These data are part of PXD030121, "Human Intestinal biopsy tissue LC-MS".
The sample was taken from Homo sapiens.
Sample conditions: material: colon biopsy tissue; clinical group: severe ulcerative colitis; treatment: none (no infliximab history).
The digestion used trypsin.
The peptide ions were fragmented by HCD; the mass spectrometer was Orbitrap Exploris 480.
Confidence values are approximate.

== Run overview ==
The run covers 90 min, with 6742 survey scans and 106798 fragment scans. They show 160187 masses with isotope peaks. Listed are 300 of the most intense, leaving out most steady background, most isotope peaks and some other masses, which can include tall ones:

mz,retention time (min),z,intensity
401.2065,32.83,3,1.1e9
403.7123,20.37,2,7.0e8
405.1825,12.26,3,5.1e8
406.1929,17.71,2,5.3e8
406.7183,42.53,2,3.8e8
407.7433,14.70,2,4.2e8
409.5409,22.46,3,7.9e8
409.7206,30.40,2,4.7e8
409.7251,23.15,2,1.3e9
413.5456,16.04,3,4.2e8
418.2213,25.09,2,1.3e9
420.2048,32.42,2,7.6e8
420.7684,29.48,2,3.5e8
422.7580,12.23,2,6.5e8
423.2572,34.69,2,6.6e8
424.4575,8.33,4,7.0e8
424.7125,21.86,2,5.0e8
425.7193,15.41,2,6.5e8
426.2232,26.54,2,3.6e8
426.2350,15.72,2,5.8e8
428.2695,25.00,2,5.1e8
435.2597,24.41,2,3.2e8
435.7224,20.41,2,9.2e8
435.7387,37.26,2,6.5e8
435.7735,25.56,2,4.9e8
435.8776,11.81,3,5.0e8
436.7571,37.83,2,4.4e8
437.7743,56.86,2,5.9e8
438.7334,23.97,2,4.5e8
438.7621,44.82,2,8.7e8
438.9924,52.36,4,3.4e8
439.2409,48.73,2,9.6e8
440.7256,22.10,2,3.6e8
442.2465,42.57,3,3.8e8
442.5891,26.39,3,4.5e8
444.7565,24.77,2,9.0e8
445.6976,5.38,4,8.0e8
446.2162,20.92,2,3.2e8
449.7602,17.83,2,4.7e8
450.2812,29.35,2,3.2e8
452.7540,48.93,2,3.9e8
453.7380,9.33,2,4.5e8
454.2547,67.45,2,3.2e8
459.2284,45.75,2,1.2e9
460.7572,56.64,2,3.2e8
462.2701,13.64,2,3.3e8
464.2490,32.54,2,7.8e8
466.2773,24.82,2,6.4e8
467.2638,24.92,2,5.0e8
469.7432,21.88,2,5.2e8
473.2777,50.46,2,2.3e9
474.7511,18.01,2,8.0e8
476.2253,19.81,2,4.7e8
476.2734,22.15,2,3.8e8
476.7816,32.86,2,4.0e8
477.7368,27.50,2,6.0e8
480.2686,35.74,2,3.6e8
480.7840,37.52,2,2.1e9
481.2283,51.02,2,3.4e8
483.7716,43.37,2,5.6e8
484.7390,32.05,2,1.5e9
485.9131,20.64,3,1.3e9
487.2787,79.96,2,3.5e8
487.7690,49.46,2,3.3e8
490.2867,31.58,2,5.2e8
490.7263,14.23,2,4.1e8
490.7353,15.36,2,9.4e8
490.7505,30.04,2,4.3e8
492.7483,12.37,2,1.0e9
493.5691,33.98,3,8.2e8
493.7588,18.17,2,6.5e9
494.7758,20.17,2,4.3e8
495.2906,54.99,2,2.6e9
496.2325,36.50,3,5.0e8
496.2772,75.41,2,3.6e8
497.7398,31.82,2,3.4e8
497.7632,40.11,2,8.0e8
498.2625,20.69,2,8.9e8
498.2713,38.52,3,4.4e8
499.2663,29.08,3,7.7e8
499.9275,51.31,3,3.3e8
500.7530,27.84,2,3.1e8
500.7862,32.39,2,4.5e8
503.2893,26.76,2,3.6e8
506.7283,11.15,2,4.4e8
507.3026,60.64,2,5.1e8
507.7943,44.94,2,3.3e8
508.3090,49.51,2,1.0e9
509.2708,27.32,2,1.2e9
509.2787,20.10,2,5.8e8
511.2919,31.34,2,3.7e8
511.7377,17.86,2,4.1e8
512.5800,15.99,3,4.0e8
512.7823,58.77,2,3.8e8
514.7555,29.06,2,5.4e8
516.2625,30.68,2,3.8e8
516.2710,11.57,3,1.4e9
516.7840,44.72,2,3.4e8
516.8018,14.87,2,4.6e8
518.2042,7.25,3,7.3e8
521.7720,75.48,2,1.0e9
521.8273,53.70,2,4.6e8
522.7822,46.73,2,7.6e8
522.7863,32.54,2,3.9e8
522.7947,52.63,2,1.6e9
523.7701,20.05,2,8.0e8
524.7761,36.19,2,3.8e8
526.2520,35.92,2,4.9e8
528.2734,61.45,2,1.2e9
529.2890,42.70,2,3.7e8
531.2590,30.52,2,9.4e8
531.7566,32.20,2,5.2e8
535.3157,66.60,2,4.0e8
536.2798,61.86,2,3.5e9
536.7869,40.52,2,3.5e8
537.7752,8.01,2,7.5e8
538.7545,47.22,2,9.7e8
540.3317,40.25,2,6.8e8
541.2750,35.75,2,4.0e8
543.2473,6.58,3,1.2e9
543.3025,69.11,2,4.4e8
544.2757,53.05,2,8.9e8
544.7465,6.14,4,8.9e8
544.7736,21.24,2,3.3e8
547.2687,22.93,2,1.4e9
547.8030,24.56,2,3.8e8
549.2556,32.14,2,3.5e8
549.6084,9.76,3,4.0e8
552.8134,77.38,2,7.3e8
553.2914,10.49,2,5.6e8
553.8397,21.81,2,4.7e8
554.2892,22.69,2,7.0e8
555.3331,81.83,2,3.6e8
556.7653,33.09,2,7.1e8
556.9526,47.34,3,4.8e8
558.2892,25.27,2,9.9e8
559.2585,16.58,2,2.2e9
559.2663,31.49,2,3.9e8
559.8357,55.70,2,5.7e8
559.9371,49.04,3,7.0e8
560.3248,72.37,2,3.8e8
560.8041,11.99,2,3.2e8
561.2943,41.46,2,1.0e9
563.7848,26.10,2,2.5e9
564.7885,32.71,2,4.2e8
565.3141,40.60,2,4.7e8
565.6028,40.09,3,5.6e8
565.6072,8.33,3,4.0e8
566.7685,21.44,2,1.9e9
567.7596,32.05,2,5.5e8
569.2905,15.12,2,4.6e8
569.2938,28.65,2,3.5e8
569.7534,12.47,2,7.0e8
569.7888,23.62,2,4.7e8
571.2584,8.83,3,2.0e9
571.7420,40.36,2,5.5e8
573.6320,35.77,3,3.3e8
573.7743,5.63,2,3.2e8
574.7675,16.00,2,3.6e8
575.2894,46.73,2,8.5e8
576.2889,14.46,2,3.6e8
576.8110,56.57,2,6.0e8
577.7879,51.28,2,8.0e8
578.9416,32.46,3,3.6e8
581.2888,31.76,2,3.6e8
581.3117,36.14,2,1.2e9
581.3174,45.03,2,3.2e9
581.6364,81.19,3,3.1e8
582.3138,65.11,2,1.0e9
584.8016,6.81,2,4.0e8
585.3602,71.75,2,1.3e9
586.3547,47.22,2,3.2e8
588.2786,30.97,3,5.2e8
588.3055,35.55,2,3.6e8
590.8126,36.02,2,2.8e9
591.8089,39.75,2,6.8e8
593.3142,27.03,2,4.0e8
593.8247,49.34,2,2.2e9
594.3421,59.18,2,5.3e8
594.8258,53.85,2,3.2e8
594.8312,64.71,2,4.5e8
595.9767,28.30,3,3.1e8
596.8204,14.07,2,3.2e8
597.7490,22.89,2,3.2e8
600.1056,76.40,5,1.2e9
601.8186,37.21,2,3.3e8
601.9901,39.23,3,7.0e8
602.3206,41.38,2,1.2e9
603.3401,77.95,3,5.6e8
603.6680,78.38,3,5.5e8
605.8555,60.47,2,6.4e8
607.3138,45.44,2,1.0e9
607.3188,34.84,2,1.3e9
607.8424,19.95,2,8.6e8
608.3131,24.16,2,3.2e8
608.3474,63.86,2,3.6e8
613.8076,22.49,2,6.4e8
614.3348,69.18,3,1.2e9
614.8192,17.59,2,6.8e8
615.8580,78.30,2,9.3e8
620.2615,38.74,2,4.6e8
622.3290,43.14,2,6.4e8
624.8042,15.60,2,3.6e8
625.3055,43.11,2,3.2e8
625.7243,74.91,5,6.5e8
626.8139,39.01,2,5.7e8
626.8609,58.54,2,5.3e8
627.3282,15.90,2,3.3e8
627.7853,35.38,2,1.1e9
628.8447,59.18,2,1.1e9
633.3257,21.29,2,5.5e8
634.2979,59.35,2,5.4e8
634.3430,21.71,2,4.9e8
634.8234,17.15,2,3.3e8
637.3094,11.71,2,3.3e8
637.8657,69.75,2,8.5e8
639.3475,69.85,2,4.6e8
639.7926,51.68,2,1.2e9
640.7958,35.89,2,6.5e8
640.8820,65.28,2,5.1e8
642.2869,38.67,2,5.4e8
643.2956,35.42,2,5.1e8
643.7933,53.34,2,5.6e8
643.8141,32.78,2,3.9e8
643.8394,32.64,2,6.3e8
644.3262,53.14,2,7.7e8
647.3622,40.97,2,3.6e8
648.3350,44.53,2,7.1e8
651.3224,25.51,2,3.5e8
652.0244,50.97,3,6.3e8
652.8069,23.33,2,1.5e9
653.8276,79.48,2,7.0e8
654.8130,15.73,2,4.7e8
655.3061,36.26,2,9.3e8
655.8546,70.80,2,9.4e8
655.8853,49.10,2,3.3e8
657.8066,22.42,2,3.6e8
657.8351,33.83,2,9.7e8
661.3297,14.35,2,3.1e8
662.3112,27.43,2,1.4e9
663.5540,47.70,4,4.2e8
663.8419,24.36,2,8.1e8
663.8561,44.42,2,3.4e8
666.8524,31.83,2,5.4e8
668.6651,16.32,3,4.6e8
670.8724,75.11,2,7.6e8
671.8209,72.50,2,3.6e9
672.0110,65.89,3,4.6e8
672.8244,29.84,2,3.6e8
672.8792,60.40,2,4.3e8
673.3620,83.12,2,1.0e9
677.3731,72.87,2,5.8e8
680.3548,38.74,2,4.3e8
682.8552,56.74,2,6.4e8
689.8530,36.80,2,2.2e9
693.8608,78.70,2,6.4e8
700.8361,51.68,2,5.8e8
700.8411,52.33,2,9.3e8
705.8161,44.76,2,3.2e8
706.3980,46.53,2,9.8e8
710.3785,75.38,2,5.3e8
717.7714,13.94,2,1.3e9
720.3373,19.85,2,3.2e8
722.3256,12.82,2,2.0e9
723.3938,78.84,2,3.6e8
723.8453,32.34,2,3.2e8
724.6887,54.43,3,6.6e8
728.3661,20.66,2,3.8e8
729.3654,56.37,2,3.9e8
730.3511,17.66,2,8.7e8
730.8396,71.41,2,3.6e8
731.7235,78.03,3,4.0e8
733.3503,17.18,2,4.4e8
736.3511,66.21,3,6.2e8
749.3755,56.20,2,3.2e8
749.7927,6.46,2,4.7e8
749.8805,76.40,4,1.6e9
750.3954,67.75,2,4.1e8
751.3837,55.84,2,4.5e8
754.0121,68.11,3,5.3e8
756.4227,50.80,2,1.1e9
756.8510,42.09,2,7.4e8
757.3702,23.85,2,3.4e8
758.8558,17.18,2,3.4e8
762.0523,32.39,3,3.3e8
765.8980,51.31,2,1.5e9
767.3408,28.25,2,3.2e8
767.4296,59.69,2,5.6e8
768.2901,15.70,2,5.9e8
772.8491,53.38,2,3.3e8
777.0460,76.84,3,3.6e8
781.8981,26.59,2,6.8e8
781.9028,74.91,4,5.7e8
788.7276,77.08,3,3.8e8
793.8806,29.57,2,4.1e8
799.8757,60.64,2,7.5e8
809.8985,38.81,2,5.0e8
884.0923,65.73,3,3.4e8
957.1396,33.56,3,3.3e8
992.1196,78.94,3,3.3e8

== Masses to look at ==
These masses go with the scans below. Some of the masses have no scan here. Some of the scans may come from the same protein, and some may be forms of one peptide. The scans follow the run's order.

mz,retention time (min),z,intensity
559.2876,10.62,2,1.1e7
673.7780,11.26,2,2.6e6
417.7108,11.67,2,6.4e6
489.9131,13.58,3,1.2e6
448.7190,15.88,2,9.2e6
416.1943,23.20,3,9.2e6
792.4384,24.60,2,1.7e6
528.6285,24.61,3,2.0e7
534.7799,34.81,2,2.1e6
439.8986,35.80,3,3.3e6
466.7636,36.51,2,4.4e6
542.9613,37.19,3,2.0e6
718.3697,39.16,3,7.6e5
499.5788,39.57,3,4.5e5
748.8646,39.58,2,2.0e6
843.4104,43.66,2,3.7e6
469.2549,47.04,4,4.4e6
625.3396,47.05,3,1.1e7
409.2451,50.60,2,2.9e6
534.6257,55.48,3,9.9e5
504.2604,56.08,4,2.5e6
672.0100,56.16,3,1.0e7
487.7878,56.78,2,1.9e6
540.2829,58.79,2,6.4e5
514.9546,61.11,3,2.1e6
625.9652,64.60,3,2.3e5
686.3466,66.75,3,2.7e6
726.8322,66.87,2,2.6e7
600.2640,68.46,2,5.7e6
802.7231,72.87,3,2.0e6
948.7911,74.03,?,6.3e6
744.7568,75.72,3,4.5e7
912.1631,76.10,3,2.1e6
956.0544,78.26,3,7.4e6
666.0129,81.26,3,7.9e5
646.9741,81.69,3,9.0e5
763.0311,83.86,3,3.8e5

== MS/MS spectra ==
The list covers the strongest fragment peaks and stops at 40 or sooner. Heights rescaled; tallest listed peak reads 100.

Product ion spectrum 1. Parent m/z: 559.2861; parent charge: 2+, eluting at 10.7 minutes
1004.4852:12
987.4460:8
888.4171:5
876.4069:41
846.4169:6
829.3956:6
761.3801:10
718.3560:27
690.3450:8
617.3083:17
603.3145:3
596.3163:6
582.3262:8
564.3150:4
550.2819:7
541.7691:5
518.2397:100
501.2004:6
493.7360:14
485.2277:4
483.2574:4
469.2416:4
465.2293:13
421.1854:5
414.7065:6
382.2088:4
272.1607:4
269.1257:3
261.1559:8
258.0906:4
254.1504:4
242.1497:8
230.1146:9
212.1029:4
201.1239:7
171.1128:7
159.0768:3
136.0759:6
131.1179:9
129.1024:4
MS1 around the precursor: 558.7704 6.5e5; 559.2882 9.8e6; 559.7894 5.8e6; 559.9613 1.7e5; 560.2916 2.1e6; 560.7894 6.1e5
Ranked matches: {"LGTQTVPC[+57.0215]NK": "99%"}
What each peak is: 261.1559 y2, 421.1854 y3, 518.2397 y4, 617.3083 y5, 718.3560 y6, 846.4169 y7, 1004.4852 y9, 171.1128 b2, 272.1607 b3, 129.1024 y1-H2O, 829.3956 y7-NH3, 414.7065 y7-H2O^2, 465.2293 y8-H2O^2, 493.7360 y9-H2O^2, 254.1504 b3-H2O, 382.2088 b4-H2O, 483.2574 b5-H2O, 582.3262 b6-H2O, 550.2819 p-H2O^2, 159.0768 internal GT, 201.1239 internal TV, 212.1029 internal TQ-H2O, 230.1146 internal TQ, 258.0906 internal PC[+57.0215]

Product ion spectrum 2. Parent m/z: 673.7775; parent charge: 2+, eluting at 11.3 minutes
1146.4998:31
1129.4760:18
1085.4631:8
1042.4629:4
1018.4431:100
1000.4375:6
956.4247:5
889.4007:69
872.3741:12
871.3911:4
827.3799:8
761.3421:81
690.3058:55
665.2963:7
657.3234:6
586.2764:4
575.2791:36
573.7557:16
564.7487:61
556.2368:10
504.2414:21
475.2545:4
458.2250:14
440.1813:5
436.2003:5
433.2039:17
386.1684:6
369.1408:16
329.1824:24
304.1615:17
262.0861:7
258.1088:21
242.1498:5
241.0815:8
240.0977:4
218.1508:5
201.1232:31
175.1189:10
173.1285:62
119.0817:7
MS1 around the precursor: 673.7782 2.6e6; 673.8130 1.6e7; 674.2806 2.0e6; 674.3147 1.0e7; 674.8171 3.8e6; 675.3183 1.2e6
Ranked matches: {"TC[+57.0215]EESSFC[+57.0215]K[+43.0058]R": "35%"}
What each peak is: 175.1189 y1, 827.3799 y6, 956.4247 y7, 1085.4631 y8, 262.0861 b2

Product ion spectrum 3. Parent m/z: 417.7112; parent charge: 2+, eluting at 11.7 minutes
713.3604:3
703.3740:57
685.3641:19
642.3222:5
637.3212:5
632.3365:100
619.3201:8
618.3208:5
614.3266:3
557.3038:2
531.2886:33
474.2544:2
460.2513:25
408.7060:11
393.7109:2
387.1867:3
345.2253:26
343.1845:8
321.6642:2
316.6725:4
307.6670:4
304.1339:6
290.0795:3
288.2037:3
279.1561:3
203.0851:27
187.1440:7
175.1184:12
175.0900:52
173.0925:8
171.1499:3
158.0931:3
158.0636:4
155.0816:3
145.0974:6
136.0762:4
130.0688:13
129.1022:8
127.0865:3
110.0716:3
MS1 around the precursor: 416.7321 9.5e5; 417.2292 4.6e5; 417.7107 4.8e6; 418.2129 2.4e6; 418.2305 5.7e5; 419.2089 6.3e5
Ranked matches: {"MATADGLR": "99%"}
What each peak is: 175.1184 y1, 288.2037 y2, 345.2253 y3, 460.2513 y4, 531.2886 y5, 632.3365 y6, 316.6725 y6^2, 703.3740 y7, 203.0851 b2, 304.1339 b3, 158.0931 y1-NH3, 614.3266 y6-H2O, 307.6670 y6-H2O^2, 685.3641 y7-H2O, 343.1845 y7-H2O^2, 175.0900 a2, 408.7060 p-H2O^2, 145.0974 internal AT-CO, 155.0816 internal AT-H2O, 173.0925 internal AT

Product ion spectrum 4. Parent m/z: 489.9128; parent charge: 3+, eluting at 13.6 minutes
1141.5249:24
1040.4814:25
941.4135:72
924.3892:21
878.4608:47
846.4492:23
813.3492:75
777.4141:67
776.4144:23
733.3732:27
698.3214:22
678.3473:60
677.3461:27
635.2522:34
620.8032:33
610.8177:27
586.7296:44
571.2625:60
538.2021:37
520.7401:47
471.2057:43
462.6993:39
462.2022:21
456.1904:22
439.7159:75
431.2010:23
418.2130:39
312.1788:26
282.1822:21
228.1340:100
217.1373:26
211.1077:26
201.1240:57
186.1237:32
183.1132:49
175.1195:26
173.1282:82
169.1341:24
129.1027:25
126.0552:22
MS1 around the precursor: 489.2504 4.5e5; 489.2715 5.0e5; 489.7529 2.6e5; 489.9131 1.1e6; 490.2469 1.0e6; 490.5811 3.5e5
Ranked matches: {"LNVTVQDQEEHR": "99%"}
What each peak is: 175.1195 y1, 312.1788 y2, 698.3214 y5, 813.3492 y6, 941.4135 y7, 471.2057 y7^2, 1040.4814 y8, 520.7401 y8^2, 1141.5249 y9, 571.2625 y9^2, 620.8032 y10^2, 228.1340 b2, 924.3892 y7-NH3, 462.2022 y7-H2O^2, 462.6993 y7-NH3^2, 211.1077 b2-NH3, 173.1282 internal VT-CO, 183.1132 internal VT-H2O, 201.1240 internal VT

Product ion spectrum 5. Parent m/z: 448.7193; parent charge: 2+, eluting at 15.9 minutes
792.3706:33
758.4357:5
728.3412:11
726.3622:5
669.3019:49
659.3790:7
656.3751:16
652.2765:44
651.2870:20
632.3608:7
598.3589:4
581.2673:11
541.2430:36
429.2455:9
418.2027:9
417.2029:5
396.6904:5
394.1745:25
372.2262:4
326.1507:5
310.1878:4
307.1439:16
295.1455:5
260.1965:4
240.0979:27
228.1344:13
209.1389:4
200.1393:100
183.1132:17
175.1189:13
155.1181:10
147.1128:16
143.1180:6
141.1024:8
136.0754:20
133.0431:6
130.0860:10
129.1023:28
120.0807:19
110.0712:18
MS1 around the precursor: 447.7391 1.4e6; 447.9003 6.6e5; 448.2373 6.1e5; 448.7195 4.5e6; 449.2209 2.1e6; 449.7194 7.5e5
Ranked matches: {"NIQFSC[+57.0215]K": "99%"}
What each peak is: 147.1128 y1, 307.1439 y2, 394.1745 y3, 541.2430 y4, 669.3019 y5, 228.1344 b2, 129.1023 y1-H2O, 130.0860 y1-NH3, 651.2870 y5-H2O, 652.2765 y5-NH3, 326.1507 y5-H2O^2, 200.1393 a2, 120.0807 imm F, 133.0431 imm C(cam)

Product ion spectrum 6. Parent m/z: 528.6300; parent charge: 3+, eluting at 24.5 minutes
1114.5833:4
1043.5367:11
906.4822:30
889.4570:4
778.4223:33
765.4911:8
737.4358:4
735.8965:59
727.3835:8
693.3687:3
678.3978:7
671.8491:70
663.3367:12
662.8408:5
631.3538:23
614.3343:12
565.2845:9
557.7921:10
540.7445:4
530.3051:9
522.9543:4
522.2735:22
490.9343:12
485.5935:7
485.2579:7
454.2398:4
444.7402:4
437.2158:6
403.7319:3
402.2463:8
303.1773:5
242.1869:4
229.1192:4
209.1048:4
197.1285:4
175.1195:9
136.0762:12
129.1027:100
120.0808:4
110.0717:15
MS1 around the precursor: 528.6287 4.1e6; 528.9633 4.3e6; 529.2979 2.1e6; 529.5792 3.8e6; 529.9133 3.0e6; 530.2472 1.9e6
Ranked matches: {"IKDLAHQFTQVQR": "99%"}
What each peak is: 175.1195 y1, 303.1773 y2, 402.2463 y3, 530.3051 y4, 631.3538 y5, 778.4223 y6, 906.4822 y7, 1043.5367 y8, 522.2735 y8^2, 1114.5833 y9, 557.7921 y9^2, 614.3343 y10^2, 671.8491 y11^2, 735.8965 y12^2, 490.9343 y12^3, 242.1869 b2, 678.3978 b6, 403.7319 b7^2, 889.4570 y7-NH3, 444.7402 y7-H2O^2, 662.8408 y11-H2O^2, 663.3367 y11-NH3^2, 727.3835 y12-NH3^2, 522.9543 p-NH3^3, 209.1048 internal AH, 229.1192 internal DL, 437.2158 internal DLAH, 110.0717 imm H, 120.0808 imm F

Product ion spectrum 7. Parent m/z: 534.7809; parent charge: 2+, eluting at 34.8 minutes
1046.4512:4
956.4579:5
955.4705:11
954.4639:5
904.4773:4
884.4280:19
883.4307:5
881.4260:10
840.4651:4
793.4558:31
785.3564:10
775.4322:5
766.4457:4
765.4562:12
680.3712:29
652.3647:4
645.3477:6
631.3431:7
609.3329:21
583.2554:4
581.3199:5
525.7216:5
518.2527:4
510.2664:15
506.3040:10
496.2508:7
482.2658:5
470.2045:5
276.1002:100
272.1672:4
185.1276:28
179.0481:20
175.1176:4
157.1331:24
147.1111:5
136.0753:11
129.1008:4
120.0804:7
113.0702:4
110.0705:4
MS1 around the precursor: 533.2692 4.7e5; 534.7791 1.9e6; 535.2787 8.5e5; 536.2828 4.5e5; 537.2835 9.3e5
Ranked matches: {"LAVTTHGLPC[+57.0215]": "99%"}
What each peak is: 179.0481 y1, 276.1002 y2, 785.3564 y7, 884.4280 y8, 955.4705 y9, 185.1276 b2, 680.3712 b7, 793.4558 b8, 157.1331 a2, 765.4562 a8, 110.0705 imm H

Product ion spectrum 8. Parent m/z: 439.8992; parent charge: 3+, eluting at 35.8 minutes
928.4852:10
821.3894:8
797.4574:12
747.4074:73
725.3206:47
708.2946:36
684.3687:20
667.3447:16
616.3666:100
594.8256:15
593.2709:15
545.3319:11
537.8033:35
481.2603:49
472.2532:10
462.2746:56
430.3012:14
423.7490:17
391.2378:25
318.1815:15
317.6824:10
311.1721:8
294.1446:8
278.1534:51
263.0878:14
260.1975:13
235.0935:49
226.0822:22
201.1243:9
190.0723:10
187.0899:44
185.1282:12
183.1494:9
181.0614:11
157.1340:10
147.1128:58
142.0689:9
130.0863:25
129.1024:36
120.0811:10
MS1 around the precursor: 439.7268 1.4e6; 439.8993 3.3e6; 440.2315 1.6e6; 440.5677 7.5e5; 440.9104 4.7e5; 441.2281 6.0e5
Ranked matches: {"ENLDRDIALMK": "99%"}
What each peak is: 147.1128 y1, 278.1534 y2, 391.2378 y3, 462.2746 y4, 423.7490 y7^2, 481.2603 y8^2, 537.8033 y9^2, 594.8256 y10^2, 129.1024 y1-H2O, 130.0863 y1-NH3, 472.2532 y8-H2O^2, 226.0822 b2-H2O, 725.3206 b6-H2O, 157.1340 internal IA-CO, 185.1282 internal IA

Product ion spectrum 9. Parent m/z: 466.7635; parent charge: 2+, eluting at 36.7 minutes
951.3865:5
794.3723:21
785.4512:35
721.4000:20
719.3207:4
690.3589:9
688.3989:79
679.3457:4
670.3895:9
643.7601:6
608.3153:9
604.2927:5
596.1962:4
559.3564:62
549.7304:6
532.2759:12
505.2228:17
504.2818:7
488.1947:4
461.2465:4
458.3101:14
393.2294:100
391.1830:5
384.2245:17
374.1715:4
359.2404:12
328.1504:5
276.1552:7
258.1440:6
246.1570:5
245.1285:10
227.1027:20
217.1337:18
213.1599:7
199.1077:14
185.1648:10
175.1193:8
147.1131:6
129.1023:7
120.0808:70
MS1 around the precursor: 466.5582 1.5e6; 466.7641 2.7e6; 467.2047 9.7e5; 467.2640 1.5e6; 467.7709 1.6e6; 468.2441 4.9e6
Ranked matches: {"FPETVLAR": "99%"}
What each peak is: 175.1193 y1, 246.1570 y2, 359.2404 y3, 458.3101 y4, 559.3564 y5, 688.3989 y6, 785.4512 y7, 393.2294 y7^2, 245.1285 b2, 374.1715 b3, 670.3895 y6-H2O, 384.2245 y7-H2O^2, 217.1337 a2, 185.1648 internal VL-CO, 199.1077 internal PE-CO, 213.1599 internal VL, 227.1027 internal PE, 328.1504 internal PET, 120.0808 imm F

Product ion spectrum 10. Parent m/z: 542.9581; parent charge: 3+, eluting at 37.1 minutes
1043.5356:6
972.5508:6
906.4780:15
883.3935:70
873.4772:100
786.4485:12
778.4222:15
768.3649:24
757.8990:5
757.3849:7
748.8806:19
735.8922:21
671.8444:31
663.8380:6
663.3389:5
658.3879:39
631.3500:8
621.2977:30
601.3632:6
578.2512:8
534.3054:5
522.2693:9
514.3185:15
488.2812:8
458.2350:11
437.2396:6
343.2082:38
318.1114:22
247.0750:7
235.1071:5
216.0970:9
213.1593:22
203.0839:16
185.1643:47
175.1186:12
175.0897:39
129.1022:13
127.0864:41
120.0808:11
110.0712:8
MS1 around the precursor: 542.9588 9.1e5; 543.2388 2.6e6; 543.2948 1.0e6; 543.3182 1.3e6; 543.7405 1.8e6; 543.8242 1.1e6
Compared with scan 6, this peptide measures about 42.98 Da heavier. The peaks in common include scan 6's y1, y5, y6, y7, y8, y8^2 and y11^2.
Ranked matches: {"IK[+43.0058]DLAHQFTQVQR": "70%", "[+43.0058]-IKDLAHQFTQVQR": "10%"}
The peaks do not settle the modification site.
What each peak is (top candidate): 175.1186 y1, 631.3500 y5, 778.4222 y6, 906.4780 y7, 1043.5356 y8, 522.2693 y8^2, 671.8444 y11^2, 748.8806 y12-NH3^2, 110.0712 imm H, 120.0808 imm F

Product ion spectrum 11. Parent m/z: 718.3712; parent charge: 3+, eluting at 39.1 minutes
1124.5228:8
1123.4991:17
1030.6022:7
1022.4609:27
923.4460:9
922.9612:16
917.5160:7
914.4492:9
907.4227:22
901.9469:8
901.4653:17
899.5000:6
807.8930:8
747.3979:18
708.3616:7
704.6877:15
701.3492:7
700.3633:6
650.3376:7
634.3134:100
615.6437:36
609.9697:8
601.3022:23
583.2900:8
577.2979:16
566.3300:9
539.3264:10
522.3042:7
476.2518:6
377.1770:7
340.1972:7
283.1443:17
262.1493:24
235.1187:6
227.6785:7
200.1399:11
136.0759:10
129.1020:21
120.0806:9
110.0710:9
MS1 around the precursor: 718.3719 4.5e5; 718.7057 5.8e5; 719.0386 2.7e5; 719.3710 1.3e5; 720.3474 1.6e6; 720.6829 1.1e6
Ranked matches: {"AKPK[+43.0058]APPPSLTDC[+57.0215]IGTVDSR": "60%", "AK[+43.0058]PKAPPPSLTDC[+57.0215]IGTVDSR": "25%"}
The peaks do not settle the modification site.
What each peak is (top candidate): 262.1493 y2, 377.1770 y3, 476.2518 y4, 577.2979 y5, 634.3134 y6, 747.3979 y7, 907.4227 y8, 1022.4609 y9, 1123.4991 y10, 807.8930 y15^2, 200.1399 b2, 539.3264 b5, 917.5160 b9, 1030.6022 b10, 566.3300 b11^2, 522.3042 b5-NH3, 899.5000 b9-H2O, 340.1972 internal PK[+43.0058]A

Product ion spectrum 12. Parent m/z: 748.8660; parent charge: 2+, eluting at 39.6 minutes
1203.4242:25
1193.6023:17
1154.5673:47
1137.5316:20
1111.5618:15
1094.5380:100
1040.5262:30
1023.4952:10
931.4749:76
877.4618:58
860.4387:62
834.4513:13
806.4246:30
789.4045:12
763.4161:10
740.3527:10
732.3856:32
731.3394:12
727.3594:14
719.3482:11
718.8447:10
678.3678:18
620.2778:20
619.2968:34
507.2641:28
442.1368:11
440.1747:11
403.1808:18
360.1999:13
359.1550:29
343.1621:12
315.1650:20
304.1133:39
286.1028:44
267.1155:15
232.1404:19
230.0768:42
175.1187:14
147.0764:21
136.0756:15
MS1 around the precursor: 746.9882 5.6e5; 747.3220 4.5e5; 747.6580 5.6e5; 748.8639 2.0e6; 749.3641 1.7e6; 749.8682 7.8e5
Ranked matches: {"SSEVYAQLC[+57.0215]NVAR": "99%"}
What each peak is: 175.1187 y1, 619.2968 y5, 732.3856 y6, 860.4387 y7, 931.4749 y8, 1094.5380 y9, 1193.6023 y10, 304.1133 b3, 403.1808 b4, 286.1028 b3-H2O, 147.0764 a2, 740.3527 p-NH3^2, 136.0756 imm Y

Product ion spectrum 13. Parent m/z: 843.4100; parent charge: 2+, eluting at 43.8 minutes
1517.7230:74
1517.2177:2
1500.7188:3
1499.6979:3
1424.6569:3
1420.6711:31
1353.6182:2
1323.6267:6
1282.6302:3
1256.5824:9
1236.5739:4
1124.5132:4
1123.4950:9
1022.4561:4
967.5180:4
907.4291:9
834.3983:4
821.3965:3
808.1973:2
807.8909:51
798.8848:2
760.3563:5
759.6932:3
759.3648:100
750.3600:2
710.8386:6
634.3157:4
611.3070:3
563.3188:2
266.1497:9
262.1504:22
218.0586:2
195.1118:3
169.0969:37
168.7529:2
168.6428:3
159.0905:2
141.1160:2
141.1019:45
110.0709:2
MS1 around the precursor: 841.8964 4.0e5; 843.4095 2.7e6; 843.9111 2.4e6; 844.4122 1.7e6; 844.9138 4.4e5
Ranked matches: {"APPPSLTDC[+57.0215]IGTVDSR": "99%"}
What each peak is: 262.1504 y2, 634.3157 y6, 907.4291 y8, 1022.4561 y9, 1123.4950 y10, 1323.6267 y12, 1420.6711 y13, 710.8386 y13^2, 1517.7230 y14, 759.3648 y14^2, 807.8909 y15^2, 169.0969 b2, 266.1497 b3, 563.3188 b6, 750.3600 y14-H2O^2, 798.8848 y15-H2O^2, 141.1019 a2, 834.3983 p-H2O^2, 195.1118 internal PP

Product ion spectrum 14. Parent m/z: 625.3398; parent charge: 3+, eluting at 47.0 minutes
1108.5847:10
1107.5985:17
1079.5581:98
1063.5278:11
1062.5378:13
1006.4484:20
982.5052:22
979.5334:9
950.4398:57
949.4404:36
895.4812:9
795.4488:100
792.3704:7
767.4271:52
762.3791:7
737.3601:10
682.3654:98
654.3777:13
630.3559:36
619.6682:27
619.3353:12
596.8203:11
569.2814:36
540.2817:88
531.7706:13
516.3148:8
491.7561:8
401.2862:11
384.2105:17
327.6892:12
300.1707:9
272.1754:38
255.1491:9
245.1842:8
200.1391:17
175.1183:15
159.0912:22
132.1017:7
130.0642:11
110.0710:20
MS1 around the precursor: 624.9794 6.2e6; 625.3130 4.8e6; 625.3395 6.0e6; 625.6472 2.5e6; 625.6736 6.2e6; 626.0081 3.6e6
Ranked matches: {"REPWLLPSQHNDIIR": "99%"}
What each peak is: 175.1183 y1, 401.2862 y3, 516.3148 y4, 630.3559 y5, 384.2105 y6^2, 982.5052 y8, 491.7561 y8^2, 1079.5581 y9, 540.2817 y9^2, 596.8203 y10^2, 569.2814 b4, 682.3654 b5, 795.4488 b6, 979.5334 b8, 1107.5985 b9, 737.3601 b12^2, 1062.5378 y9-NH3, 531.7706 y9-NH3^2, 619.3353 p-H2O^3, 619.6682 p-NH3^3, 272.1754 internal WL-CO, 300.1707 internal WL, 110.0710 imm H, 159.0912 imm W

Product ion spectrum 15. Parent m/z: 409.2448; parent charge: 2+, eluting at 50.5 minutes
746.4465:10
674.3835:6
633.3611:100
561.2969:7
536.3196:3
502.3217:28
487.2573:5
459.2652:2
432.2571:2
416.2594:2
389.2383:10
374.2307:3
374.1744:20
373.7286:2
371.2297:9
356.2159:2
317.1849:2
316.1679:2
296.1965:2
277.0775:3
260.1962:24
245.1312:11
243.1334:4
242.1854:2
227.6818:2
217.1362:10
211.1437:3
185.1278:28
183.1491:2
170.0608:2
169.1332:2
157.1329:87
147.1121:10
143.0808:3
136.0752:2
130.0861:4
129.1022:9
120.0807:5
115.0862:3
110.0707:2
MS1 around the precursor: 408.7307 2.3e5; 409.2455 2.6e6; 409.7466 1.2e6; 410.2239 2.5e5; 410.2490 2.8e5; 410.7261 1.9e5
Ranked matches: {"ALMLELK": "99%"}
What each peak is: 147.1121 y1, 260.1962 y2, 389.2383 y3, 502.3217 y4, 633.3611 y5, 317.1849 y5^2, 746.4465 y6, 373.7286 y6^2, 185.1278 b2, 316.1679 b3, 129.1022 y1-H2O, 130.0861 y1-NH3, 242.1854 y2-H2O, 371.2297 y3-H2O, 157.1329 a2, 217.1362 internal LM-CO, 243.1334 internal LE, 245.1312 internal LM, 356.2159 internal LEL, 374.1744 internal MLE, 487.2573 internal LMLE

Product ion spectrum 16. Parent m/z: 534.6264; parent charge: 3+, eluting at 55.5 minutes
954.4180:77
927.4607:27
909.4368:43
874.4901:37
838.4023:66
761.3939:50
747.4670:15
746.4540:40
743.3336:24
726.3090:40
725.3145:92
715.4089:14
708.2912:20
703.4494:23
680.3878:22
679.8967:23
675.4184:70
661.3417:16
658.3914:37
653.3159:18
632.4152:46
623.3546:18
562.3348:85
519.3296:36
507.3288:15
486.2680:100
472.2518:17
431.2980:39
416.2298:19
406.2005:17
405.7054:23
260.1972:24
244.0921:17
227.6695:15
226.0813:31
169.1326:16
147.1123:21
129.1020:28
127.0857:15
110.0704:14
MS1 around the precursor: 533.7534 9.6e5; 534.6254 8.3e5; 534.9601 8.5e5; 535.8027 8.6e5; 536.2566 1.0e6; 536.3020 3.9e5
Relative to scan 8, the neutral mass is about 284.18 Da heavier. The peaks in common include that scan's y1. Shifted by that mass, divided by the ion's charge: that scan's y2 to 562.3348 (y4 here), y3 to 675.4184 (y5 here), y4 to 746.4540 (y6 here), y8^2 to 623.3546 (y10^2 here), y9^2 to 679.8967 (y11^2 here).
Ranked matches: {"ENLDRDIALMK[+43.0058]LK": "90%"}
What each peak is: 147.1123 y1, 260.1972 y2, 431.2980 y3, 562.3348 y4, 675.4184 y5, 746.4540 y6, 623.3546 y10^2, 679.8967 y11^2, 244.0921 b2, 743.3336 b6, 927.4607 b8, 129.1020 y1-H2O, 658.3914 y5-NH3, 226.0813 b2-H2O, 725.3145 b6-H2O, 726.3090 b6-NH3, 838.4023 b7-H2O, 909.4368 b8-H2O, 416.2298 internal LMK[+43.0058]

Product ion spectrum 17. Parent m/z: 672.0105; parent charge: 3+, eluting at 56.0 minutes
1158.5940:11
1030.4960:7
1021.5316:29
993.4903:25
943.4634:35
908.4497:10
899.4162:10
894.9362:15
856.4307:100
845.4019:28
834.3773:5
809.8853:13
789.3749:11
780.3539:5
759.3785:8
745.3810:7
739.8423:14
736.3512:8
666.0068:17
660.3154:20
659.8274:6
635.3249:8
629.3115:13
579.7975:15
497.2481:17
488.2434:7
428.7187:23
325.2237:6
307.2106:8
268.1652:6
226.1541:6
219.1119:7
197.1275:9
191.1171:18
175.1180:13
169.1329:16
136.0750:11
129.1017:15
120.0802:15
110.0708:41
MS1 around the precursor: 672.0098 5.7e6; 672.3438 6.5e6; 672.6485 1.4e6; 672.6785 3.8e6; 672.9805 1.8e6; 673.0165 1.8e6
Ranked matches: {"KPVAFSDYIHPVC[+57.0215]LPDR": "99%"}
What each peak is: 175.1180 y1, 660.3154 y5, 759.3785 y6, 856.4307 y7, 428.7187 y7^2, 993.4903 y8, 497.2481 y8^2, 635.3249 y10^2, 736.3512 y12^2, 809.8853 y13^2, 845.4019 y14^2, 894.9362 y15^2, 943.4634 y16^2, 629.3115 y16^3, 226.1541 b2, 325.2237 b3, 745.3810 b7, 908.4497 b8, 1021.5316 b9, 1158.5940 b10, 579.7975 b10^2, 488.2434 y8-H2O^2, 307.2106 b3-H2O, 666.0068 p-H2O^3, 169.1329 internal PV-CO, 191.1171 internal AF-CO, 197.1275 internal PV, 219.1119 internal AF, 268.1652 internal PVA, 110.0708 imm H, 120.0802 imm F, 136.0750 imm Y

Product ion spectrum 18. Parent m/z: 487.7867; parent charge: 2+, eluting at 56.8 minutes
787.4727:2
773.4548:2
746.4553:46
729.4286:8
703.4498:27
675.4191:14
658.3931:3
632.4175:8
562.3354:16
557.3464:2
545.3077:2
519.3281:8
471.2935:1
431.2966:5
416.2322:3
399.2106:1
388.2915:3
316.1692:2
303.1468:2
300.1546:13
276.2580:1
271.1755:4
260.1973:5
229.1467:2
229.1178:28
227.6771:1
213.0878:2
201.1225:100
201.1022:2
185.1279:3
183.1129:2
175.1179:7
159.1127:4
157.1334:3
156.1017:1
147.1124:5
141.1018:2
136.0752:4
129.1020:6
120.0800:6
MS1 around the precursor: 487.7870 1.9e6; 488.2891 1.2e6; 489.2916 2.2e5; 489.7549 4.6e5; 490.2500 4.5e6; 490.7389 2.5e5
Relative to scan 16, the neutral mass is about 627.30 Da lighter. The peaks in common include scan 16's y1, y2, y3, y4, y5 and y6. Moved by the same mass: scan 16's b8 to 300.1546 (b3 here).
Ranked matches: {"DIALMK[+43.0058]LK": "90%"}
What each peak is: 147.1124 y1, 260.1973 y2, 431.2966 y3, 562.3354 y4, 675.4191 y5, 746.4553 y6, 229.1178 b2, 300.1546 b3, 129.1020 y1-H2O, 545.3077 y4-NH3, 658.3931 y5-NH3, 729.4286 y6-NH3, 201.1225 a2, 157.1334 internal IA-CO, 185.1279 internal IA, 303.1468 internal MK[+43.0058], 316.1692 internal ALM, 416.2322 internal LMK[+43.0058]

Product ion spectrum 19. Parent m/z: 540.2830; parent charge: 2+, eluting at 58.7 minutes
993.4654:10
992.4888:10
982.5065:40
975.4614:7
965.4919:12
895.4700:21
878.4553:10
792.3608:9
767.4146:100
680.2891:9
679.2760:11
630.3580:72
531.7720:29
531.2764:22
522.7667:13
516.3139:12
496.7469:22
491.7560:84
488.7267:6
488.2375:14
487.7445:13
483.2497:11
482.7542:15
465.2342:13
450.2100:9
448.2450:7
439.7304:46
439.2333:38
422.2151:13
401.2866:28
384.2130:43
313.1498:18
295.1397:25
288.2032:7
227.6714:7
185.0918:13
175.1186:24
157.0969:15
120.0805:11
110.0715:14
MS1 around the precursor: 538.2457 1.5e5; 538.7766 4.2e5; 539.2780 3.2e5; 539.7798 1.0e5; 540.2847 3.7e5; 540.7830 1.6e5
Against scan 14, the neutral mass is about 794.45 Da lighter. The peaks in common include scan 14's y1, y3, y4, y5, y6^2, y8 and y8^2. Moved by the same mass: that scan's b8 to 185.0918 (b2 here), b9 to 313.1498 (b3 here).
Ranked matches: {"PSQHNDIIR": "99%"}
What each peak is: 175.1186 y1, 288.2032 y2, 401.2866 y3, 516.3139 y4, 630.3580 y5, 767.4146 y6, 384.2130 y6^2, 895.4700 y7, 448.2450 y7^2, 982.5065 y8, 491.7560 y8^2, 185.0918 b2, 313.1498 b3, 450.2100 b4, 679.2760 b6, 792.3608 b7, 878.4553 y7-NH3, 439.2333 y7-H2O^2, 439.7304 y7-NH3^2, 482.7542 y8-H2O^2, 295.1397 b3-H2O, 157.0969 a2, 422.2151 a4, 531.2764 p-H2O^2, 531.7720 p-NH3^2, 110.0715 imm H

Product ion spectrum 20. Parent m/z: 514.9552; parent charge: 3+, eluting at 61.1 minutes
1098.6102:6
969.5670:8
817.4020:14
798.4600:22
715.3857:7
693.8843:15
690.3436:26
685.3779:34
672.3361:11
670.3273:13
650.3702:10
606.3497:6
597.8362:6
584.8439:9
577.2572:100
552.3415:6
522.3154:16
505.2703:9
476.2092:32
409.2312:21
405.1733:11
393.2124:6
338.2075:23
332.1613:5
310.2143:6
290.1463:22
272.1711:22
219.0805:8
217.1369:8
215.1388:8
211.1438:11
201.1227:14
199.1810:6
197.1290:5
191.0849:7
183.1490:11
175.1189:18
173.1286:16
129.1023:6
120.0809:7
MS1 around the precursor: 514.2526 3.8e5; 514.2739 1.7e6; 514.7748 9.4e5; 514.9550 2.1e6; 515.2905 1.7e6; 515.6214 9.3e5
Ranked matches: {"ISMLEK[+43.0058]IYIHPR": "90%"}
What each peak is: 175.1189 y1, 272.1711 y2, 409.2312 y3, 522.3154 y4, 685.3779 y5, 798.4600 y6, 969.5670 y7, 1098.6102 y8, 606.3497 y9^2, 715.3857 y11^2, 201.1227 b2, 332.1613 b3, 597.8362 y9-NH3^2, 173.1286 a2

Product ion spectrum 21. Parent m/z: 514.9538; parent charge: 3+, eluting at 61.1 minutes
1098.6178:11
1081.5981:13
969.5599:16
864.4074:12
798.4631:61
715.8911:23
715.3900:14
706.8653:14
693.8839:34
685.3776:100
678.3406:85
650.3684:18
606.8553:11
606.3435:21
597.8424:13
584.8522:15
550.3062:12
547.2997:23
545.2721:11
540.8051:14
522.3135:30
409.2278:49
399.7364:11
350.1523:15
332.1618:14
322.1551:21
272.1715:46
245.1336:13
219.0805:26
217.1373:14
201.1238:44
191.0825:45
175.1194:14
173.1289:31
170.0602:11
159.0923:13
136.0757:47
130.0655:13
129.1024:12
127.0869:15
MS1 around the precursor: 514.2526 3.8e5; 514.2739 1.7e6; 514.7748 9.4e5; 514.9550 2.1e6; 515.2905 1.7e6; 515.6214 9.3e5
The same precursor as scan 20 and at about the same time. Shared peaks include that scan's y3, y4, y5, y6, y7, y8, y9^2 and y11^2.
Ranked matches: {"ISMLEK[+43.0058]IYIHPR": "90%"}
What each peak is: 175.1194 y1, 272.1715 y2, 409.2278 y3, 522.3135 y4, 685.3776 y5, 798.4631 y6, 399.7364 y6^2, 969.5599 y7, 1098.6178 y8, 606.3435 y9^2, 715.3900 y11^2, 201.1238 b2, 332.1618 b3, 1081.5981 y8-NH3, 540.8051 y8-H2O^2, 597.8424 y9-NH3^2, 706.8653 y11-NH3^2, 173.1289 a2, 217.1373 internal ML-CO, 219.0805 internal SM, 245.1336 internal ML, 545.2721 internal MLEK[+43.0058], 136.0757 imm Y, 715.8911 y11^2 iso1

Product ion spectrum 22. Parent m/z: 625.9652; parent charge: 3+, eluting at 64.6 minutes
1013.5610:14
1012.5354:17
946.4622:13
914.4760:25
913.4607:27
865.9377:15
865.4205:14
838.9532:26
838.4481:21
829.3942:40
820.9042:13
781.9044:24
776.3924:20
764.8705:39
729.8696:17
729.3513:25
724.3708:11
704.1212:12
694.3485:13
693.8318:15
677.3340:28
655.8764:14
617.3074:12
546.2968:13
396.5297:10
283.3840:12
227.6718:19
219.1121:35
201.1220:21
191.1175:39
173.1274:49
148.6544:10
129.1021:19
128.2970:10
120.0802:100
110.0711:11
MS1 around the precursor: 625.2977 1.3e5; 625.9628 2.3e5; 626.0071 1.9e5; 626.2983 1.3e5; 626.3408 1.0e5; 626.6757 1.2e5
Ranked matches: {"FAEAAC[+57.0215]DVVHVMLNGSR": "99%"}
What each peak is: 546.2968 y5, 677.3340 y6, 913.4607 y8, 1012.5354 y9, 693.8318 y12^2, 729.3513 y13^2, 764.8705 y14^2, 829.3942 y15^2, 219.1121 b2, 191.1175 a2, 110.0711 imm H, 120.0802 imm F

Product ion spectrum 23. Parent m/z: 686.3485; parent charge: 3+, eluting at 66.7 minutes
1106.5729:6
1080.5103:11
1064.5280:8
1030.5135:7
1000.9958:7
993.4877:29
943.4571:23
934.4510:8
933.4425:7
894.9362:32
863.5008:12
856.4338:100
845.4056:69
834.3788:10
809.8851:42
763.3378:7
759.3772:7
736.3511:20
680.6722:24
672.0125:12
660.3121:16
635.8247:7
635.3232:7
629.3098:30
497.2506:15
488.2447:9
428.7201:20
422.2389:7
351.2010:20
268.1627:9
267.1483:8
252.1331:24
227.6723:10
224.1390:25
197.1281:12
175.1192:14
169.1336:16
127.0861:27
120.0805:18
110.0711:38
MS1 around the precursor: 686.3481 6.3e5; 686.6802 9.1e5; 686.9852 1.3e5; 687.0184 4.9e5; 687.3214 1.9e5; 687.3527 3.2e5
Against scan 17, the neutral mass is about 43.01 Da heavier. Shared peaks include that scan's y8^2, y10^2, y12^2, y13^2, y14^2, y15^2, y16^2 and y16^3. Shifted by that mass: scan 17's b9 to 1064.5280.
Ranked matches: {"K[+43.0058]PVAFSDYIHPVC[+57.0215]LPDR": "75%", "[+43.0058]-KPVAFSDYIHPVC[+57.0215]LPDR": "15%"}
The peaks do not settle the modification site.
What each peak is (top candidate): 175.1192 y1, 660.3121 y5, 759.3772 y6, 856.4338 y7, 428.7201 y7^2, 993.4877 y8, 497.2506 y8^2, 1106.5729 y9, 635.3232 y10^2, 736.3511 y12^2, 809.8851 y13^2, 845.4056 y14^2, 894.9362 y15^2, 943.4571 y16^2, 629.3098 y16^3, 1064.5280 b9, 488.2447 y8-H2O^2, 934.4510 y16-H2O^2, 252.1331 b2-NH3, 351.2010 b3-NH3, 422.2389 b4-NH3, 933.4425 b8-H2O, 680.6722 p-NH3^3, 169.1336 internal PV-CO, 197.1281 internal PV, 268.1627 internal PVA, 110.0711 imm H, 120.0805 imm F, 635.8247 y10^2 iso1

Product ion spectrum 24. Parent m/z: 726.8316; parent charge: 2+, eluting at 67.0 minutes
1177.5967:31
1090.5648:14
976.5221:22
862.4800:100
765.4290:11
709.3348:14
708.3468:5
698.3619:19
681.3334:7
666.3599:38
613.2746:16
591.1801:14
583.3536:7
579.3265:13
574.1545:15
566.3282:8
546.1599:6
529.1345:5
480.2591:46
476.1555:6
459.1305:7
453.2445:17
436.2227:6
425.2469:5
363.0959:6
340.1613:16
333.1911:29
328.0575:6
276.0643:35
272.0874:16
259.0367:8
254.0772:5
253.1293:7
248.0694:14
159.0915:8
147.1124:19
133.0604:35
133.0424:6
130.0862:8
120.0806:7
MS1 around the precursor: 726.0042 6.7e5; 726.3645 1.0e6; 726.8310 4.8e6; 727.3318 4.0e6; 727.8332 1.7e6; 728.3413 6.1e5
Ranked matches: {"DC[+57.0215]SNNPVSVFWK": "99%"}
What each peak is: 147.1124 y1, 333.1911 y2, 480.2591 y3, 579.3265 y4, 666.3599 y5, 765.4290 y6, 862.4800 y7, 976.5221 y8, 1090.5648 y9, 1177.5967 y10, 276.0643 b2, 363.0959 b3, 591.1801 b5, 130.0862 y1-NH3, 459.1305 b4-H2O, 574.1545 b5-NH3, 248.0694 a2, 476.1555 internal C[+57.0215]SNN, 120.0806 imm F, 133.0424 imm C(cam), 159.0915 imm W

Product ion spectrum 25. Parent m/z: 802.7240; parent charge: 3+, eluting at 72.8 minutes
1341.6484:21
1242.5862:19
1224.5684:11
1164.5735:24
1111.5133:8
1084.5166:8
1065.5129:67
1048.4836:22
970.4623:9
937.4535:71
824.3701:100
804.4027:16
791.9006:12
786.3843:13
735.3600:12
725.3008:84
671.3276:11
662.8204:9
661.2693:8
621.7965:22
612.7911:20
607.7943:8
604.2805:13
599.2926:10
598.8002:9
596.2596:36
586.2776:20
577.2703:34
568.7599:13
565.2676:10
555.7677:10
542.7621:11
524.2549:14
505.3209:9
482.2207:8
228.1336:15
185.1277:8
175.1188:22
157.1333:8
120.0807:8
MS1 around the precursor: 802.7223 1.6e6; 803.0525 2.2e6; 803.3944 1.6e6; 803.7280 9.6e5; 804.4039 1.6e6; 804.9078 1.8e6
Ranked matches: {"ALSK[+43.0058]HQDFNSAVQLVENFC[+57.0215]R": "85%"}
What each peak is: 175.1188 y1, 482.2207 y3, 596.2596 y4, 725.3008 y5, 824.3701 y6, 937.4535 y7, 1065.5129 y8, 1164.5735 y9, 1111.5133 y18^2, 185.1277 b2, 970.4623 b8, 1084.5166 b9, 542.7621 b9^2, 586.2776 b10^2, 1242.5862 b11, 621.7965 b11^2, 1341.6484 b12, 671.3276 b12^2, 735.3600 b13^2, 791.9006 b14^2, 1048.4836 y8-NH3, 524.2549 y8-H2O^2, 577.2703 b10-H2O^2, 1224.5684 b11-H2O, 612.7911 b11-H2O^2, 662.8204 b12-NH3^2, 157.1333 a2, 228.1336 internal VQ, 120.0807 imm F

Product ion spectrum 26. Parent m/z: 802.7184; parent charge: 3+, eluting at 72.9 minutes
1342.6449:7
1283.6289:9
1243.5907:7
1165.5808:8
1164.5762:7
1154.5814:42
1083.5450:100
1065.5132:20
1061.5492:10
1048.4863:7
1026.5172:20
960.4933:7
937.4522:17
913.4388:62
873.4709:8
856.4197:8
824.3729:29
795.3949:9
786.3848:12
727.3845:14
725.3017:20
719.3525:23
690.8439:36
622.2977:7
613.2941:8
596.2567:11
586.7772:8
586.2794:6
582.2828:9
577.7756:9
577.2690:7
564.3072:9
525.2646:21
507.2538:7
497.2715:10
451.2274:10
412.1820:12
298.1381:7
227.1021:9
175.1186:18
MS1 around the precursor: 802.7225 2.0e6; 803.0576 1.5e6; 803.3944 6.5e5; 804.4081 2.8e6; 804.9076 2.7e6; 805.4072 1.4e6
Ranked matches: {"ALSK[+43.0058]HQDFNSAVQLVENFC[+57.0215]R": "20%", "[+43.0058]-ALSKHQDFNSAVQLVENFC[+57.0215]R": "15%"}
The peaks do not settle the modification site.
What each peak is (top candidate): 175.1186 y1, 596.2567 y4, 725.3017 y5, 824.3729 y6, 937.4522 y7, 1065.5132 y8, 1164.5762 y9, 586.2794 b10^2, 1048.4863 y8-NH3, 577.2690 b10-H2O^2, 577.7756 b10-H2O^2 iso1, 586.7772 b10^2 iso1, 1165.5808 y9 iso1

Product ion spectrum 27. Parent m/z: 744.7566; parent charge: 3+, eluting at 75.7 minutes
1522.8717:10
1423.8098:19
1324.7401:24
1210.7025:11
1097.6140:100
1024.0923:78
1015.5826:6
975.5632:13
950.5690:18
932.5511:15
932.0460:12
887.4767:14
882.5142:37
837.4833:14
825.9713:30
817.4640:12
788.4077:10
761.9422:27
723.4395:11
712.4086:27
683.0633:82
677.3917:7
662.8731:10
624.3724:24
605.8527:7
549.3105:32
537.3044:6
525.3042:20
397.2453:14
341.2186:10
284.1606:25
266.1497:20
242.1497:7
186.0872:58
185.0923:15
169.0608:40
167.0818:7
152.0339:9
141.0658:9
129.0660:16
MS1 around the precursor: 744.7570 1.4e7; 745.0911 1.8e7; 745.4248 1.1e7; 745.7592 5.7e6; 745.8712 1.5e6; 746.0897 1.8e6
Ranked matches: {"GQPSVLQVVNLPIVERPVC[+57.0215]K": "99%"}
What each peak is: 788.4077 y6, 887.4767 y7, 1097.6140 y9, 549.3105 y9^2, 1210.7025 y10, 605.8527 y10^2, 1324.7401 y11, 662.8731 y11^2, 1423.8098 y12, 712.4086 y12^2, 1522.8717 y13, 761.9422 y13^2, 825.9713 y14^2, 882.5142 y15^2, 932.0460 y16^2, 975.5632 y17^2, 1024.0923 y18^2, 683.0633 y18^3, 186.0872 b2, 817.4640 y14-NH3^2, 1015.5826 y18-NH3^2, 169.0608 b2-NH3, 167.0818 internal PS-H2O, 185.0923 internal PS, 242.1497 internal LQ, 266.1497 internal PSV-H2O, 284.1606 internal PSV, 341.2186 internal VLQ, 397.2453 internal PSVL, 525.3042 internal PSVLQ, 624.3724 internal PSVLQV, 932.5511 y16^2 iso1

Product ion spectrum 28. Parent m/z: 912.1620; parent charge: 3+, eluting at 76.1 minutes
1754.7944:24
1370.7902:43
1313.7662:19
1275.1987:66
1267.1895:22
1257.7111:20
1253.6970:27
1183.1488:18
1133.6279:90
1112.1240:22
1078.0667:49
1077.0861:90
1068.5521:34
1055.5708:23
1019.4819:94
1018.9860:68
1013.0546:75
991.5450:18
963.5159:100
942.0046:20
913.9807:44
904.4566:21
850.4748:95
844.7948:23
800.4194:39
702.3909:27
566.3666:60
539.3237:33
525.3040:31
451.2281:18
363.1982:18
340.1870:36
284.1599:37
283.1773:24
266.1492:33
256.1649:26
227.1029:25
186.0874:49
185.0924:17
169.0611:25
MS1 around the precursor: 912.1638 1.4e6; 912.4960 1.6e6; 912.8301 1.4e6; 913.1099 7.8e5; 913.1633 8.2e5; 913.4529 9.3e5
Ranked matches: {"GQPSVLQVVNLPIVERPVC[+57.0215]K[+43.0058]DSTR": "30%"}
What each peak is: 363.1982 y3, 800.4194 y13^2, 913.9807 y15^2, 963.5159 y16^2, 1013.0546 y17^2, 1077.0861 y18^2, 1133.6279 y19^2, 1183.1488 y20^2, 1275.1987 y22^2, 186.0874 b2, 1068.5521 y18-NH3^2, 169.0611 b2-NH3, 451.2281 b5-H2O, 185.0924 internal PS, 266.1492 internal PSV-H2O, 284.1599 internal PSV, 525.3040 internal PSVLQ

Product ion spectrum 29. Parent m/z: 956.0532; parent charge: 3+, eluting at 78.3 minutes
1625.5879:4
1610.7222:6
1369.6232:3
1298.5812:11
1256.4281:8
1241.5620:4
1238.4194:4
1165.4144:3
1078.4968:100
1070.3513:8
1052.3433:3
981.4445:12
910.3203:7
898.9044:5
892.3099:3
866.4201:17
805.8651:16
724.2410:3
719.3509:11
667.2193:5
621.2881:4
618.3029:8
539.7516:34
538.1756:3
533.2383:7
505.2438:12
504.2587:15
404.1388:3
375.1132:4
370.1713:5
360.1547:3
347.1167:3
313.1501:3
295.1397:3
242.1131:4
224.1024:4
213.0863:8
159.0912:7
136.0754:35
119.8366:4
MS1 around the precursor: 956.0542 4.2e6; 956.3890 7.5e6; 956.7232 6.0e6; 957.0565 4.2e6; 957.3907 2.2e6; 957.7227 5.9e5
Ranked matches: {"DGSDYEGWC[+57.0215]WPGSAGYPDFTNPTMR": "99%"}
What each peak is: 504.2587 y4, 618.3029 y5, 719.3509 y6, 866.4201 y7, 981.4445 y8, 1078.4968 y9, 539.7516 y9^2, 1241.5620 y10, 621.2881 y10^2, 1298.5812 y11, 1369.6232 y12, 1610.7222 y15, 805.8651 y15^2, 898.9044 y16^2, 375.1132 b4, 538.1756 b5, 667.2193 b6, 724.2410 b7, 910.3203 b8, 1070.3513 b9, 1256.4281 b10, 1625.5879 b15, 892.3099 b8-H2O, 1052.3433 b9-H2O, 1238.4194 b10-H2O, 347.1167 a4, 213.0863 internal PD, 224.1024 internal PGS-H2O, 242.1131 internal PGS, 295.1397 internal TNP-H2O, 313.1501 internal TNP, 360.1547 internal PDF, 370.1713 internal PGSAG, 404.1388 internal GWC[+57.0215], 533.2383 internal PGSAGY, 136.0754 imm Y, 159.0912 imm W

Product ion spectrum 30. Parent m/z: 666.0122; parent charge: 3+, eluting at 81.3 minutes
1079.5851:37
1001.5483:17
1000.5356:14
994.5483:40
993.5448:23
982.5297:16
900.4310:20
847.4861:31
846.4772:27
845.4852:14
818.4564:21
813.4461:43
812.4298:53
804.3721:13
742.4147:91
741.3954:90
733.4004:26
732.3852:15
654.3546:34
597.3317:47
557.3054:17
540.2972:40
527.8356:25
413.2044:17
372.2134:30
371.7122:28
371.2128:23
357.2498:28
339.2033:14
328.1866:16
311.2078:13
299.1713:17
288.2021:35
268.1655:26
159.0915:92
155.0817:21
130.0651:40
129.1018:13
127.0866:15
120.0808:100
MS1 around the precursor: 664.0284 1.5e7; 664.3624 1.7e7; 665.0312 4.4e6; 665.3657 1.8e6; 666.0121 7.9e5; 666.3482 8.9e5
Ranked matches: {"WENNFLIPGLASGPPDLR": "90%"}
What each peak is: 288.2021 y2, 597.3317 y5, 299.1713 y5^2, 654.3546 y6, 741.3954 y7, 812.4298 y8, 982.5297 y10, 1079.5851 y11, 540.2972 y11^2, 804.3721 b6, 900.4310 b7-NH3, 127.0866 internal PG-CO, 155.0817 internal PG, 268.1655 internal IPG, 339.2033 internal PGLA, 120.0808 imm F, 159.0915 imm W

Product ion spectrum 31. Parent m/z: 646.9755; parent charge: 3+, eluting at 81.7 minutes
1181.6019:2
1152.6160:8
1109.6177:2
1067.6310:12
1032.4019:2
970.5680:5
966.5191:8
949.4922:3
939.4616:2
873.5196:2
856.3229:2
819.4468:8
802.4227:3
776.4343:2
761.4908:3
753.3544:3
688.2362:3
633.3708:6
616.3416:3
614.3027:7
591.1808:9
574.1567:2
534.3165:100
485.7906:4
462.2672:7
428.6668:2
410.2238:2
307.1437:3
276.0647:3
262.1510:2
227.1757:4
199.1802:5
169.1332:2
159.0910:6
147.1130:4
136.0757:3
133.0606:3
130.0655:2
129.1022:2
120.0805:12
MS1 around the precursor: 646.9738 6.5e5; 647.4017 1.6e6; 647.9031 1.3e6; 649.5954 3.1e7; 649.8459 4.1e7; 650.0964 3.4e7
Against scan 24, this peptide measures about 486.26 Da heavier. Shared peaks include scan 24's b2 and b5. Moved by the same mass: scan 24's y1 to 633.3708 (y5 here), y2 to 819.4468 (y6 here), y3 to 966.5191 (y7 here), y5 to 1152.6160 (y9 here).
Ranked matches: {"DC[+57.0215]SNNPVSVFWK[+43.0058]TVSR": "90%"}
What each peak is: 262.1510 y2, 462.2672 y4, 633.3708 y5, 819.4468 y6, 410.2238 y6^2, 966.5191 y7, 1152.6160 y9, 276.0647 b2, 591.1808 b5, 688.2362 b6, 616.3416 y5-NH3, 802.4227 y6-NH3, 949.4922 y7-NH3, 574.1567 b5-NH3, 856.3229 b8-H2O, 120.0805 imm F, 159.0910 imm W

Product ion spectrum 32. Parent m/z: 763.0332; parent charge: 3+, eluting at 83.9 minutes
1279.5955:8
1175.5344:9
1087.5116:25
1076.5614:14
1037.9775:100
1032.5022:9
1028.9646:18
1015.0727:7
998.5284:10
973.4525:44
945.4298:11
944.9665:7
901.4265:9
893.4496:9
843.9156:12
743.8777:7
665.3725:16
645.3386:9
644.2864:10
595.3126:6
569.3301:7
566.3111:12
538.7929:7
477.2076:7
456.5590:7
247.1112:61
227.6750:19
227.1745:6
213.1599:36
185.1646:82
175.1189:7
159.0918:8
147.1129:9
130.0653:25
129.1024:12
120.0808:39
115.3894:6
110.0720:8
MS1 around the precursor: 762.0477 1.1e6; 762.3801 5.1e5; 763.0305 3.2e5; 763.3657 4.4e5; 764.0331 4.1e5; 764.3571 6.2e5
Ranked matches: {"IVEGSDAEIGMSPWQVMLFR with a sodium ion in place of a proton (+21.982 Da) (unlocalised)": "40%"}
What each peak is: 175.1189 y1, 566.3111 y4, 665.3725 y5, 1076.5614 y8, 538.7929 y8^2, 843.9156 y14^2, 901.4265 y15^2, 973.4525 y17^2, 1037.9775 y18^2, 1087.5116 y19^2, 213.1599 b2, 1028.9646 y18-H2O^2, 185.1646 a2, 120.0808 imm F, 159.0918 imm W

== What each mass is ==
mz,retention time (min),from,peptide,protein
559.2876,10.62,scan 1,LGTQTVPC[+57.0215]NK,CD38
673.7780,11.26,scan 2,TC[+57.0215]EESSFC[+57.0215]K[+43.0058]R (only a guess),"GANAB, if the peptide is right"
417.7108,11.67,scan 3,MATADGLR,GANAB
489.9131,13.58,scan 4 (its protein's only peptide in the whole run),LNVTVQDQEEHR,ETNK1 (rests on one peptide)
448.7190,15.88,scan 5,NIQFSC[+57.0215]K,CD38
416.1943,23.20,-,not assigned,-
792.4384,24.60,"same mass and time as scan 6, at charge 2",IKDLAHQFTQVQR,CD38
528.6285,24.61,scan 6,IKDLAHQFTQVQR,CD38
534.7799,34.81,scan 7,LAVTTHGLPC[+57.0215],F2
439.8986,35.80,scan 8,ENLDRDIALMK,F2
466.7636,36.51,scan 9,FPETVLAR,CD38
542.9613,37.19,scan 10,IK[+43.0058]DLAHQFTQVQR (site uncertain),CD38
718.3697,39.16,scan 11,AKPK[+43.0058]APPPSLTDC[+57.0215]IGTVDSR (site uncertain),CHMP5
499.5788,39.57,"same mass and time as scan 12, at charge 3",SSEVYAQLC[+57.0215]NVAR,LTBP2
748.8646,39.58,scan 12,SSEVYAQLC[+57.0215]NVAR,LTBP2
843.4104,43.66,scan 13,APPPSLTDC[+57.0215]IGTVDSR,CHMP5
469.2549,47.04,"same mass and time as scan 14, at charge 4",REPWLLPSQHNDIIR,GANAB
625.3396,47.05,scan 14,REPWLLPSQHNDIIR,GANAB
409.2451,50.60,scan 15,ALMLELK,UBE2R2
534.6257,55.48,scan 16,ENLDRDIALMK[+43.0058]LK,F2
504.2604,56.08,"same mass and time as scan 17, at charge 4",KPVAFSDYIHPVC[+57.0215]LPDR,F2
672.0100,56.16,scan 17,KPVAFSDYIHPVC[+57.0215]LPDR,F2
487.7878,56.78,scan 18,DIALMK[+43.0058]LK,F2
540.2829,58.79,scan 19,PSQHNDIIR,GANAB
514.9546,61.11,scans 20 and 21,ISMLEK[+43.0058]IYIHPR,F2
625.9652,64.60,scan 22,FAEAAC[+57.0215]DVVHVMLNGSR,CD38
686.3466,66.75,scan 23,K[+43.0058]PVAFSDYIHPVC[+57.0215]LPDR (site uncertain),F2
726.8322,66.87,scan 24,DC[+57.0215]SNNPVSVFWK,CD38
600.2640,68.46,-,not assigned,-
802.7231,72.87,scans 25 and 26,ALSK[+43.0058]HQDFNSAVQLVENFC[+57.0215]R,F2
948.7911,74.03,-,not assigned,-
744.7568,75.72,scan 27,GQPSVLQVVNLPIVERPVC[+57.0215]K,F2
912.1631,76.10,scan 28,GQPSVLQVVNLPIVERPVC[+57.0215]K[+43.0058]DSTR (only a guess),"F2, if the peptide is right"
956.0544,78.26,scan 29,DGSDYEGWC[+57.0215]WPGSAGYPDFTNPTMR,GANAB
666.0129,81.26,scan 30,WENNFLIPGLASGPPDLR,RAB3GAP1
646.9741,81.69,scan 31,DC[+57.0215]SNNPVSVFWK[+43.0058]TVSR,CD38
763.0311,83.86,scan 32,IVEGSDAEIGMSPWQVMLFR with a sodium ion in place of a proton (+21.982 Da); the site is not settled (only a guess),"F2, if the peptide is right"

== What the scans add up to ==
- Scans 1, 5, 6, 9, 10, 22, 24 and 31: 7 peptides of ADP-ribosyl cyclase/cyclic ADP-ribose hydrolase 1 (CD38, P28907). These scans cover residues 59-66, 112-121, 128-140, 179-194, 196-212 and 270-276 of its 300 residues.
- Scans 3, 14, 19 and 29: 4 peptides of Neutral alpha-glucosidase AB (GANAB, Q14697). These scans cover residues 494-518, 581-588 and 684-698 of its 944 residues. Scan 2 may belong here too.
- Scans 7, 8, 16, 17, 18, 20, 21, 23, 25 and 27: 8 peptides of Prothrombin (F2, P00734). These scans cover residues 225-234, 244-263, 441-452, 457-486 and 518-537 of its 622 residues. Scans 26, 28 and 32 may belong here too.
- Scans 11 and 13: 2 peptides of Charged multivesicular body protein 5 (CHMP5, Q9NZZ3). These scans cover residues 8-27 of its 219 residues.